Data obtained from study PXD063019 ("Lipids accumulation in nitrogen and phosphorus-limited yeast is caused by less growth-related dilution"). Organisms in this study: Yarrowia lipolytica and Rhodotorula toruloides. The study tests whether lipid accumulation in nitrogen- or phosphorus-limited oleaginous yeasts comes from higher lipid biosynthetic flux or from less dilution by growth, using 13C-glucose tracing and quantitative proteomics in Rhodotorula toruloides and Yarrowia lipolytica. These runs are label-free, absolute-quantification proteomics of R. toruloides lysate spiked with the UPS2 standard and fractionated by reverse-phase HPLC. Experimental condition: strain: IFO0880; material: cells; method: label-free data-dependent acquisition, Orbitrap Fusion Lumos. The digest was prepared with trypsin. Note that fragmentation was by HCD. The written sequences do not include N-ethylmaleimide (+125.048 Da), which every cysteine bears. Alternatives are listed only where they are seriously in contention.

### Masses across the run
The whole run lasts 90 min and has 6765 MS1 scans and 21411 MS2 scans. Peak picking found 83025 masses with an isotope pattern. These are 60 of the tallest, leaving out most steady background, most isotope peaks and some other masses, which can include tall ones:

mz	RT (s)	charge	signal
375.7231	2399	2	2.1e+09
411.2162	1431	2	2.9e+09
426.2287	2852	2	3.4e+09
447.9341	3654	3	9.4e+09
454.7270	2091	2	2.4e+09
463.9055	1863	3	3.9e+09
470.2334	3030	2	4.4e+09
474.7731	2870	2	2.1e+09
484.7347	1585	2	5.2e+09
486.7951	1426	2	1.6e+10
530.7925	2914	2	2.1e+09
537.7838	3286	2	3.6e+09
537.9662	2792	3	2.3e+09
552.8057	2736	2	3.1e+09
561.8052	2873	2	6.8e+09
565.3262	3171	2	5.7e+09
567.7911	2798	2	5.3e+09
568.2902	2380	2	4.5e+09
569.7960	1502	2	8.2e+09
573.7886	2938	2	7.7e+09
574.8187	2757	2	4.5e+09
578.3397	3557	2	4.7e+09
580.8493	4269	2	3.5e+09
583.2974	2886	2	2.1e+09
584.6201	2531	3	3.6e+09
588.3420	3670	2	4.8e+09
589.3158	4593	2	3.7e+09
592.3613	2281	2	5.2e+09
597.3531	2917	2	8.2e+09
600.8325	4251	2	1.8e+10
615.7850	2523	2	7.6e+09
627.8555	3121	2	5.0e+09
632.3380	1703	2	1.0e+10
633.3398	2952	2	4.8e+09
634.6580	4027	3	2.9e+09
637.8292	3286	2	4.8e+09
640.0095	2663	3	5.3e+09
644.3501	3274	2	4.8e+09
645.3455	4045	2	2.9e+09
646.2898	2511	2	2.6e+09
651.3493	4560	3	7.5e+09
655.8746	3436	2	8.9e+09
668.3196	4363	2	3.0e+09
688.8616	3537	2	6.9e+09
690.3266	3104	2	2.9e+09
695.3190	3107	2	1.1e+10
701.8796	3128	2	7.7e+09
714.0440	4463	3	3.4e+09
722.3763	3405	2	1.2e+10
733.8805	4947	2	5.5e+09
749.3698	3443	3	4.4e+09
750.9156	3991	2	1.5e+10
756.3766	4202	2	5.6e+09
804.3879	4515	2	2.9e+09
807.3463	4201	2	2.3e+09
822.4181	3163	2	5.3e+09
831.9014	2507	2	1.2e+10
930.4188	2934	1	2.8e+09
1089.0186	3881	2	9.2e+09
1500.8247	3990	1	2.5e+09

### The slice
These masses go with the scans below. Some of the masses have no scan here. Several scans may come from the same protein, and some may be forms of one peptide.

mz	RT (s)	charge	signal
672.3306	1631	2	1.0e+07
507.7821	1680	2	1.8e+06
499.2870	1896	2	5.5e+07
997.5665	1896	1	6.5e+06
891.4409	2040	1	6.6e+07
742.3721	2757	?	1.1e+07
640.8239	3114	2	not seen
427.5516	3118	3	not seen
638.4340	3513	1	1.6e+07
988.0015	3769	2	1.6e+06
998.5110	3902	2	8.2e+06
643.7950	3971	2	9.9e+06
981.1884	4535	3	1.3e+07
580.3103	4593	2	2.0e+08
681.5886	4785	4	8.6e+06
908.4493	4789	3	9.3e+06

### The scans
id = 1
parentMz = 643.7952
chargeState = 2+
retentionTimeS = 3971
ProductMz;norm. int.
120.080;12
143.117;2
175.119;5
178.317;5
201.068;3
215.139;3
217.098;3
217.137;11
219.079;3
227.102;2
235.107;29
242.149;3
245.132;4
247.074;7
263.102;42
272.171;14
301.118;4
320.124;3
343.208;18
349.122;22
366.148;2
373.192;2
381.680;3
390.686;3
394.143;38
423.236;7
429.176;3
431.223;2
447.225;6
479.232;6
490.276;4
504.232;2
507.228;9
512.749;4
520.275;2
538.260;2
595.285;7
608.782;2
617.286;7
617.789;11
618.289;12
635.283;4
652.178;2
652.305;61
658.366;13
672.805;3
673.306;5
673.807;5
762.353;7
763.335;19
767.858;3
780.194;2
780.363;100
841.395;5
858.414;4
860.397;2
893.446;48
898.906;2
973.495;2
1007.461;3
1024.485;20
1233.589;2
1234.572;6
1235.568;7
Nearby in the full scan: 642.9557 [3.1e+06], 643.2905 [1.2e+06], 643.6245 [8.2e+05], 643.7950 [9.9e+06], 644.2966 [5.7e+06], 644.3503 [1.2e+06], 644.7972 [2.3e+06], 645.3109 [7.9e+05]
Proposed peptide: N[Deamidated]FMIQGGDFTR
Confidence: 0.98
Source protein: Peptidyl-prolyl cis-trans isomerase (FGENESH: predicted gene_1.394, A0A0K3C6R4)
Assigned peaks:
120.080  imm(F)
175.119  y1+
217.137  MI-CO internal
235.107  a2+
242.149  IQ internal
245.132  MI internal
263.102  b2+
320.124  GDF internal
366.148  a3+
373.192  MIQ internal
381.680  y7-H2O++
390.686  y7++
394.143  b3+
423.236  y3+
447.225  y8++
479.232  a4+
504.232  y9-NH3++
507.228  b4+
512.749  y9++
538.260  y4+
595.285  y5+
635.283  b5+
652.305  y6+
762.353  y7-H2O+
763.335  y7-NH3+
780.363  y7+
893.446  y8+
1007.461  y9-NH3+
1024.485  y9+

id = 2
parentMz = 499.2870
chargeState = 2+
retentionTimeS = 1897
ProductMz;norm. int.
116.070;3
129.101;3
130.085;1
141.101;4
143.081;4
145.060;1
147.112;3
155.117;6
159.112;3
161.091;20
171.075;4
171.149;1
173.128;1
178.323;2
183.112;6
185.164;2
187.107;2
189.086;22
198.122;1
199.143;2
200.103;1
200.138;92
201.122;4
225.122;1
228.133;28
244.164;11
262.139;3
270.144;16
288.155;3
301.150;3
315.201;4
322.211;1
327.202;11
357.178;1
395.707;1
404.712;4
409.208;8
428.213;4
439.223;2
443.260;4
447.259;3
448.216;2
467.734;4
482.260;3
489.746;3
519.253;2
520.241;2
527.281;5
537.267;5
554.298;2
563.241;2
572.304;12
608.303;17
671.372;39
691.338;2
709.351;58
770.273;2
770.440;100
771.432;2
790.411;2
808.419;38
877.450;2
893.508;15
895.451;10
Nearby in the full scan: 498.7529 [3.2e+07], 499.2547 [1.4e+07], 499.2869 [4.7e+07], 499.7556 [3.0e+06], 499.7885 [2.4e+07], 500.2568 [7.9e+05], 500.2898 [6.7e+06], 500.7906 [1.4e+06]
Proposed peptide: NIVVQ[Deamidated]QAPK
Confidence: 0.95
Source protein: FGENESH: predicted gene_11.181 protein (FGENESH: predicted gene_11.181, A0A0K3CJI0)
Assigned peaks:
129.101  y1-H2O+
130.085  y1-NH3+
147.112  y1+
171.149  VV-CO internal
199.143  VV internal
200.103  QA internal
200.138  a2+
228.133  b2+
244.164  y2+
315.201  y3+
327.202  b3+
357.178  VQ[Deamidated]Q internal
428.213  VQ[Deamidated]QA internal
443.260  y4+
572.304  y5+
671.372  y6+
770.440  y7+

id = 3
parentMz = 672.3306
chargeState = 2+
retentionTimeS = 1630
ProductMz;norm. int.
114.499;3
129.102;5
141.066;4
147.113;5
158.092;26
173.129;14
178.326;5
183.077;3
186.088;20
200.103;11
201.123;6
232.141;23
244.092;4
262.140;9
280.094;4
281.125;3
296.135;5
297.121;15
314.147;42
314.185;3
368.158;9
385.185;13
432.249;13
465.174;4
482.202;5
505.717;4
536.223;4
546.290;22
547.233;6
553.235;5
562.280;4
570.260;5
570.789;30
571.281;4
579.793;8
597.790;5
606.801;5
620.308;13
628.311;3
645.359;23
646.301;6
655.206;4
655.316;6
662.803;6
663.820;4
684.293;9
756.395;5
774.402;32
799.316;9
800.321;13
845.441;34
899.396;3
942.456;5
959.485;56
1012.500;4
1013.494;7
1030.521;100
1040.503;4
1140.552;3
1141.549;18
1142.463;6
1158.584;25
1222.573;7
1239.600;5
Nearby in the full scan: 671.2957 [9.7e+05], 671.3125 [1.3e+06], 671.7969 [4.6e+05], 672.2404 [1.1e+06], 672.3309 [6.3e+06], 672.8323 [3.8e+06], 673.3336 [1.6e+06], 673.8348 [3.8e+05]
Proposed peptide: NAQANAEVNGLDK
Confidence: 0.99
Source protein: FGENESH: predicted gene_11.181 protein (FGENESH: predicted gene_11.181, A0A0K3CJI0)
Assigned peaks:
129.102  y1-H2O+
147.113  y1+
158.092  a2+
186.088  b2+
200.103  AQ internal
262.140  y2+
296.135  b3-H2O+
297.121  b3-NH3+
314.147  b3+
368.158  b4-NH3+
385.185  b4+
432.249  y4+
482.202  b5-NH3+
546.290  y5+
553.235  b6-NH3+
570.260  b6+
570.789  y11-H2O++
571.281  y11-NH3++
579.793  y11++
606.801  y12-NH3++
645.359  y6+
663.820  precursor-NH3++
756.395  y7-H2O+
774.402  y7+
845.441  y8+
942.456  y9-NH3+
959.485  y9+
1012.500  y10-H2O+
1013.494  y10-NH3+
1030.521  y10+
1141.549  y11-NH3+
1158.584  y11+

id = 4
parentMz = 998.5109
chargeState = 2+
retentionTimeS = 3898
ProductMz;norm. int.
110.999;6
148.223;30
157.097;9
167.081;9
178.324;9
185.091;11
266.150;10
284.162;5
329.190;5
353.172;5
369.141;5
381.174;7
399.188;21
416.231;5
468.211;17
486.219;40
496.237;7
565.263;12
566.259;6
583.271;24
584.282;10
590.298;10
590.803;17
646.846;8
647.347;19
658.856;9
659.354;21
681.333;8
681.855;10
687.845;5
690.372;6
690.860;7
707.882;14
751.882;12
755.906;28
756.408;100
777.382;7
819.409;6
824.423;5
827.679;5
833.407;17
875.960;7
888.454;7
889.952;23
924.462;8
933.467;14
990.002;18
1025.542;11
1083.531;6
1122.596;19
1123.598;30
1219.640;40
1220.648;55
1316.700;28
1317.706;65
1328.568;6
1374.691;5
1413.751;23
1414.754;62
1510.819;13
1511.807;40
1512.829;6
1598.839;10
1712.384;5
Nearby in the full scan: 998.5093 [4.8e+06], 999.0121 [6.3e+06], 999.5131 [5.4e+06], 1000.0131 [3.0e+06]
Proposed peptide: PSVDSPPPPPPPHAQYLSL
Confidence: 0.99
Source protein: FGENESH: predicted gene_16.144 protein (FGENESH: predicted gene_16.144, A0A0K3CRC9)
Assigned peaks:
157.097  a2+
167.081  b2-H2O+
185.091  b2+
266.150  b3-H2O+
284.162  b3+
381.174  b4-H2O+
399.188  b4+
468.211  b5-H2O+
486.219  b5+
565.263  b6-H2O+
583.271  b6+
658.856  y12++
755.906  y14++
777.382  b8+
924.462  b18-NH3++
990.002  precursor-NH3++
1025.542  y9+
1122.596  y10+
1219.640  y11+
1220.648  y11+ isotope
1316.700  y12+
1413.751  y13+
1510.819  y14+

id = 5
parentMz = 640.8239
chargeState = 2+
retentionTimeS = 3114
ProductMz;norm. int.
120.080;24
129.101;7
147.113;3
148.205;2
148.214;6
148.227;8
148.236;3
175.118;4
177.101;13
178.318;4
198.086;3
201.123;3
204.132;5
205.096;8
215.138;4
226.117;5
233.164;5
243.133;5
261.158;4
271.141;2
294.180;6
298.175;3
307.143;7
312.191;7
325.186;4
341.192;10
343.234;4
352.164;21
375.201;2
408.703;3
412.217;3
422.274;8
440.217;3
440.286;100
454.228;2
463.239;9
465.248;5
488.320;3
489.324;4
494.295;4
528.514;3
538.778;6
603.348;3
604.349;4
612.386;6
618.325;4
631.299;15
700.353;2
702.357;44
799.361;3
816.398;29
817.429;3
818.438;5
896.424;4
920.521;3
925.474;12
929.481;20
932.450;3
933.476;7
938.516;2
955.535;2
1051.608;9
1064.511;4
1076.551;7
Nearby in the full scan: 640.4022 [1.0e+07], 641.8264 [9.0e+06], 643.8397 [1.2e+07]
Proposed peptide: GFFLNPTYHGK
Confidence: 0.99
Source protein: FGENESH: predicted gene_16.144 protein (FGENESH: predicted gene_16.144, A0A0K3CRC9)
Assigned peaks:
120.080  imm(F)
129.101  y1-H2O+
147.113  y1+
177.101  a2+
204.132  y2+
205.096  b2+
325.186  LNP internal
341.192  y3+
352.164  b3+
375.201  FLN internal
408.703  y7++
465.248  b4+
538.778  y9++
702.357  y6+
816.398  y7+
929.481  y8+
1076.551  y9+

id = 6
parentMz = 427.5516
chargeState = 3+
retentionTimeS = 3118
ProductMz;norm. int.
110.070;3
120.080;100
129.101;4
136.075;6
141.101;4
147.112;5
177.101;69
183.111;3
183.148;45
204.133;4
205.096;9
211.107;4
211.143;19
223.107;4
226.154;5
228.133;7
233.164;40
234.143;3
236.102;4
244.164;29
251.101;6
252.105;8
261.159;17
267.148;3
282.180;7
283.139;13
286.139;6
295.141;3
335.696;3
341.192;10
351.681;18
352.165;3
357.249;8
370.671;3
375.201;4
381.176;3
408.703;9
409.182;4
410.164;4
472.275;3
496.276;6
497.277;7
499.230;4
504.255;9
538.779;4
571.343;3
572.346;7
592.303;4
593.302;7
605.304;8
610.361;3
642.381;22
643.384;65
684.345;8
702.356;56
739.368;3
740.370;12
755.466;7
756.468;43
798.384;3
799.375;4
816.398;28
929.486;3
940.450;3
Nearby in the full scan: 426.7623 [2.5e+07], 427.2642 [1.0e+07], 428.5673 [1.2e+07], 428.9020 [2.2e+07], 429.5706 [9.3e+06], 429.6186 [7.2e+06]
Same neutral mass as scan 5, at another charge and at about the same time. Shared peaks include scan 5's y1+, y2+, y3+, y6+, y7+, y7++, y8+ and y9++.
Proposed peptide: GFFLNPTYHGK
Confidence: 0.99
Source protein: FGENESH: predicted gene_16.144 protein (FGENESH: predicted gene_16.144, A0A0K3CRC9)
Assigned peaks:
110.070  imm(H)
120.080  imm(F)
129.101  y1-H2O+
136.075  imm(Y)
147.112  y1+
177.101  a2+
204.133  y2+
205.096  b2+
228.133  LN internal
233.164  FL-CO internal
261.159  FL internal
267.148  FF-CO internal
295.141  FF internal
341.192  y3+
351.681  y6++
352.165  b3+
375.201  FLN internal
408.703  y7++
499.230  PTYH internal
504.255  y4+
538.779  y9++
605.304  y5+
684.345  y6-H2O+
702.356  y6+
798.384  y7-H2O+
799.375  y7-NH3+
816.398  y7+
929.486  y8+
940.450  b8+

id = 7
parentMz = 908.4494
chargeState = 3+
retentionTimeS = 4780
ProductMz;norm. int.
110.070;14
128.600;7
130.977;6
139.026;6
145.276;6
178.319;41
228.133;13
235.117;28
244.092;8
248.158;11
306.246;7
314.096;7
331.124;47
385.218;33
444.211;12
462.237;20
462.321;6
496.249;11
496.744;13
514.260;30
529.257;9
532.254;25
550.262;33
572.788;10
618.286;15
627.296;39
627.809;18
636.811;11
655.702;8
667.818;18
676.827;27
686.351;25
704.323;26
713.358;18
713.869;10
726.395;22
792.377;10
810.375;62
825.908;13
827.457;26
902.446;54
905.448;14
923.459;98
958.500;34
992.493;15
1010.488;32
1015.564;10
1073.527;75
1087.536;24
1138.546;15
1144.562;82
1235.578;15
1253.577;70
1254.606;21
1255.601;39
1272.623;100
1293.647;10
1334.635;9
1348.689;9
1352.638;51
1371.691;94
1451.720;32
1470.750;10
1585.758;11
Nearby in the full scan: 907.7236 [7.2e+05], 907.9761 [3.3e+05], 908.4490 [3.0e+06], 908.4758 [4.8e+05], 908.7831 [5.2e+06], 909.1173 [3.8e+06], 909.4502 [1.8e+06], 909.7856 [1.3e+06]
Proposed peptide: HPDSLPYLSQDVVQADMTVIEHTK
Confidence: 0.65
Alternatives: HPDSLPYLSQDVVQADMTVLEHTK - 0.35
The sequence fits with Ile and with Leu.
Source protein: Large ribosomal subunit protein bL21m (FGENESH: predicted gene_16.161, A0A0K3CNU6)
Assigned peaks for the first candidate:
110.070  imm(H)
228.133  VQ internal
235.117  b2+
244.092  QD internal
248.158  y2+
331.124  SQD internal
385.218  y3+
444.211  LSQD internal
462.237  b8++
496.249  y4-H2O+
496.744  b9-H2O++
514.260  y4+
532.254  b5-H2O+
550.262  b5+
572.788  y10++
618.286  b11-H2O++
627.296  b11++
627.809  y11-H2O++
636.811  y11++
667.818  b12-H2O++
676.827  b12++
686.351  y12++
704.323  PYLSQD internal
792.377  b7-H2O+
810.375  b7+
825.908  b15++
827.457  y7+
902.446  precursor-H2O+++
905.448  b8-H2O+
923.459  b8+
958.500  y8+
992.493  b9-H2O+
1010.488  b9+
1073.527  y9+
1087.536  y19++
1138.546  b10+
1144.562  y10+
1235.578  b11-H2O+
1253.577  b11+
1254.606  y11-H2O+
1255.601  y11-NH3+
1272.623  y11+
1293.647  y23++
1334.635  b12-H2O+
1352.638  b12+
1371.691  y12+
1451.720  b13+
1470.750  y13+
1585.758  y14+

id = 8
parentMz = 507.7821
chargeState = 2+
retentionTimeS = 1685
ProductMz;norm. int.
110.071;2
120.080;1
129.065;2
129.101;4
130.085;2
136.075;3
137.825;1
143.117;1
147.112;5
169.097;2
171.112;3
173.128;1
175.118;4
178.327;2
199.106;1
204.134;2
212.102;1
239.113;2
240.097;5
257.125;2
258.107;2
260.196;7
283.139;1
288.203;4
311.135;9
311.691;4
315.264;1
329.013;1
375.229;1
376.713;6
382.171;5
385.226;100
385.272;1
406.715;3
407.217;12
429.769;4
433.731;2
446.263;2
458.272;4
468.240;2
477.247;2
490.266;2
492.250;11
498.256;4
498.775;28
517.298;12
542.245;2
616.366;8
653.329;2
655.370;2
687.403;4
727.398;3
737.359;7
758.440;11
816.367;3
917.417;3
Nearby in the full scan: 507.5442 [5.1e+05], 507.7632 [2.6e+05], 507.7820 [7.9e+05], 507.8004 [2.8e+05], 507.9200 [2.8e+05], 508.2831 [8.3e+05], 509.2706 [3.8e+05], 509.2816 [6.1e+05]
Proposed peptide: QQAAVAADIK
Confidence: 0.99
Source protein: ATP synthase subunit 4 (FGENESH: predicted gene_6.276, A0A0K3CEX5)
Assigned peaks:
129.101  y1-H2O+
130.085  y1-NH3+
147.112  y1+
239.113  b2-H2O+
240.097  b2-NH3+
257.125  b2+
258.107  AAD internal
260.196  y2+
311.135  b3-NH3+
382.171  b4-NH3+
446.263  y4+
498.775  precursor-H2O++
517.298  y5+
616.366  y6+
687.403  y7+
737.359  b8-H2O+
758.440  y8+

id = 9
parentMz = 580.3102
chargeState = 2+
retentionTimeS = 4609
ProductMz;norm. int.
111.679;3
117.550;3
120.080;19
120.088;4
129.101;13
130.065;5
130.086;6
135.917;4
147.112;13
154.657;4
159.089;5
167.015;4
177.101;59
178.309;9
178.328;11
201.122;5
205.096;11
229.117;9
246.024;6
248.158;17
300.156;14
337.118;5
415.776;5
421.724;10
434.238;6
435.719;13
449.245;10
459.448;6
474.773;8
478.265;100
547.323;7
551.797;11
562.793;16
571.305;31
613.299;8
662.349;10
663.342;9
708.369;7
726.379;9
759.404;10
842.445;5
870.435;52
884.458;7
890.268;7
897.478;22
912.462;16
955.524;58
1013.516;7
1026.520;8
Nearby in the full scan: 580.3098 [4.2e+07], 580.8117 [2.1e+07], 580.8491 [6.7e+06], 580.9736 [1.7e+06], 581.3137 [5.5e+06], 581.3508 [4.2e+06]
Proposed peptide: unidentified

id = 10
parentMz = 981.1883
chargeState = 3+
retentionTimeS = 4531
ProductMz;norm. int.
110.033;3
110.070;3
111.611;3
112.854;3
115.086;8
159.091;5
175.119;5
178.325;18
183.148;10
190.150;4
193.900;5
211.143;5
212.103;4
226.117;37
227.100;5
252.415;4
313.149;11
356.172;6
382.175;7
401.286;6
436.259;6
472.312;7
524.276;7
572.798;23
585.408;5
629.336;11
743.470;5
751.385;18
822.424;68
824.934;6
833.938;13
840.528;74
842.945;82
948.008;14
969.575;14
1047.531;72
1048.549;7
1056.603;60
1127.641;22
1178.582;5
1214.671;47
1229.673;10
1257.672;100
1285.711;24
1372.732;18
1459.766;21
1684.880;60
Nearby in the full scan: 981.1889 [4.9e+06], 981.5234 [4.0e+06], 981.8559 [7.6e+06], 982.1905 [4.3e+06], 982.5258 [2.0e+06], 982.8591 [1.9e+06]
Proposed peptide: FAHPNALAPQPLPQSSASASEPSALALLR
Confidence: 0.99
Source protein: Large ribosomal subunit protein bL21m (FGENESH: predicted gene_16.161, A0A0K3CNU6)
Assigned peaks:
110.070  imm(H)
175.119  y1+
183.148  PL-CO internal
211.143  PL internal
212.103  PN internal
226.117  PQ internal
313.149  PQS internal
356.172  b3+
401.286  y3+
524.276  b10++
572.798  b11++
585.408  y5+
629.336  b12++
743.470  y7+
751.385  b7+
822.424  b8+
833.938  y17-H2O++
840.528  y8+
842.945  y17++
948.008  y19++
969.575  y9+
1047.531  b10+
1056.603  y10+
1127.641  y11+
1214.671  y12+
1229.673  a12+
1257.672  b12+
1285.711  y13+
1372.732  y14+
1459.766  y15+
1684.880  y17+

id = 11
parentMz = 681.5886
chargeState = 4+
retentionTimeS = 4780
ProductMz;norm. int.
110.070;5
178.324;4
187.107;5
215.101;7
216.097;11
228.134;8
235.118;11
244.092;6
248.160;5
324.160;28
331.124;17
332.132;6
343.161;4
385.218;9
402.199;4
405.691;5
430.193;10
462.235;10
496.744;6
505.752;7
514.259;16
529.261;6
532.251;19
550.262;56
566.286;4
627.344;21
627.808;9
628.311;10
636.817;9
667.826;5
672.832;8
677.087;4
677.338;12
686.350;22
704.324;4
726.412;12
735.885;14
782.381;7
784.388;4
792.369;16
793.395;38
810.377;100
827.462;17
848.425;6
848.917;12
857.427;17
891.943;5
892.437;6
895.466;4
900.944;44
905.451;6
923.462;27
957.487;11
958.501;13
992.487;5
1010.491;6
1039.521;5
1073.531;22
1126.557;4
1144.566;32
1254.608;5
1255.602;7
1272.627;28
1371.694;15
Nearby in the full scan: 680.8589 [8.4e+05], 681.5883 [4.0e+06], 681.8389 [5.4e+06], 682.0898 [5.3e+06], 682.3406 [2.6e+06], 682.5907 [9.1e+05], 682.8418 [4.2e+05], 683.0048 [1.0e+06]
Proposed peptide: HPDSLPYLSQDVVQADMTVIEHTK
Confidence: 0.65
Alternatives: HPDSLPYLSQDVVQADMTVLEHTK - 0.35
The sequence fits with Ile and with Leu.
Source protein: Large ribosomal subunit protein bL21m (FGENESH: predicted gene_16.161, A0A0K3CNU6)
Assigned peaks for the first candidate:
110.070  imm(H)
187.107  DV-CO internal
215.101  DV internal
216.097  SQ internal
228.134  VQ internal
235.118  b2+
244.092  QD internal
248.160  y2+
324.160  b6++
331.124  SQD internal
332.132  b3-H2O+
343.161  QDV internal
385.218  y3+
405.691  b7++
430.193  SQDV internal
462.235  b8++
496.744  b9-H2O++
505.752  b9++
514.259  y4+
529.261  y14+++
532.251  b5-H2O+
550.262  b5+
627.344  y5+
627.808  y11-H2O++
628.311  y11-H2O++ isotope
636.817  y11++
667.826  b12-H2O++
677.087  precursor-H2O++++
677.338  precursor-NH3++++
686.350  y12++
704.324  PYLSQD internal
726.412  y6+
735.885  y13++
782.381  a7+
784.388  y14-H2O++
792.369  b7-H2O+
793.395  y14++
810.377  b7+
827.462  y7+
848.425  y15-H2O++
848.917  y15-NH3++
857.427  y15++
891.943  y16-H2O++
892.437  y16-NH3++
895.466  a8+
900.944  y16++
905.451  b8-H2O+
923.462  b8+
957.487  y17++
958.501  y8+
992.487  b9-H2O+
1010.491  b9+
1073.531  y9+
1126.557  y10-H2O+
1144.566  y10+
1254.608  y11-H2O+
1255.602  y11-NH3+
1272.627  y11+
1371.694  y12+

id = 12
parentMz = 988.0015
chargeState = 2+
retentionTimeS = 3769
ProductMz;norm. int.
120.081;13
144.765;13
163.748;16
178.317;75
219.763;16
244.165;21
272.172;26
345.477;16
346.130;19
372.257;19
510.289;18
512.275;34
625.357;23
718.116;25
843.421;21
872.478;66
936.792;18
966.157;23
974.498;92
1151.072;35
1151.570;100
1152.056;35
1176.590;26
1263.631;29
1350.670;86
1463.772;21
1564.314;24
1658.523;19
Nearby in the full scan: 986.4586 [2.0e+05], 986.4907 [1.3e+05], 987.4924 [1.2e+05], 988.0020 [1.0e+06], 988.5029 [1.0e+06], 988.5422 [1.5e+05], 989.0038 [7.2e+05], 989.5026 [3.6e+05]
Proposed peptide: [Acetyl]-SATPLLSSTTPSSSAVSSPR
Confidence: 0.90
Source protein: Acyl-protein thioesterase 1 (AAT19DRAFT_10299, A0A2T0A0C7)
Assigned peaks:
272.172  y2+
512.275  b5+
625.357  b6+
974.498  y10+
1176.590  y12+
1263.631  y13+
1350.670  y14+

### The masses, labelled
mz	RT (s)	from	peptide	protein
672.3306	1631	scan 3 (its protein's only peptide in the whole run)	NAQANAEVNGLDK	FGENESH: predicted gene_11.181 protein (A0A0K3CJI0) (rests on one peptide)
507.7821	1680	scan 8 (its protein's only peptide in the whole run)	QQAAVAADIK	ATP synthase subunit 4 (A0A0K3CEX5) (rests on one peptide)
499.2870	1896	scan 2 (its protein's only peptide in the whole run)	NIVVQ[Deamidated]QAPK	FGENESH: predicted gene_11.181 protein (A0A0K3CJI0) (rests on one peptide)
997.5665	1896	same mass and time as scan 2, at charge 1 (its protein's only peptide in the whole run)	NIVVQ[Deamidated]QAPK	FGENESH: predicted gene_11.181 protein (A0A0K3CJI0) (rests on one peptide)
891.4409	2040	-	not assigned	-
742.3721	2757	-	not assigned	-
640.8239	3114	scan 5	GFFLNPTYHGK	FGENESH: predicted gene_16.144 protein (A0A0K3CRC9)
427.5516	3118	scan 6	GFFLNPTYHGK	FGENESH: predicted gene_16.144 protein (A0A0K3CRC9)
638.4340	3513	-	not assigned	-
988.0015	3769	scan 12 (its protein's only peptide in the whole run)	[Acetyl]-SATPLLSSTTPSSSAVSSPR	Acyl-protein thioesterase 1 (A0A2T0A0C7) (rests on one peptide)
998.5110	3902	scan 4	PSVDSPPPPPPPHAQYLSL	FGENESH: predicted gene_16.144 protein (A0A0K3CRC9)
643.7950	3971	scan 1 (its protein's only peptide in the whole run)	N[Deamidated]FMIQGGDFTR	Peptidyl-prolyl cis-trans isomerase (A0A0K3C6R4) (rests on one peptide)
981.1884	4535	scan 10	FAHPNALAPQPLPQSSASASEPSALALLR	Large ribosomal subunit protein bL21m (A0A0K3CNU6)
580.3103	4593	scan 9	not assigned	-
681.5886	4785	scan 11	HPDSLPYLSQDVVQADMTVIEHTK (I or L uncertain)	Large ribosomal subunit protein bL21m (A0A0K3CNU6)
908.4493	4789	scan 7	HPDSLPYLSQDVVQADMTVIEHTK (I or L uncertain)	Large ribosomal subunit protein bL21m (A0A0K3CNU6)

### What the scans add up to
- Scans 2 and 3: 2 peptides of FGENESH: predicted gene_11.181 protein (FGENESH: predicted gene_11.181, A0A0K3CJI0). These scans cover residues 130-142 and 149-157 of its 217 residues.
- Scans 4, 5 and 6: 2 peptides of FGENESH: predicted gene_16.144 protein (FGENESH: predicted gene_16.144, A0A0K3CRC9). These scans cover residues 2-20 and 203-213 of its 253 residues.
- Scans 7, 10 and 11: 2 peptides of Large ribosomal subunit protein bL21m (FGENESH: predicted gene_16.161, A0A0K3CNU6). These scans cover residues 91-119 and 222-245 of its 283 residues.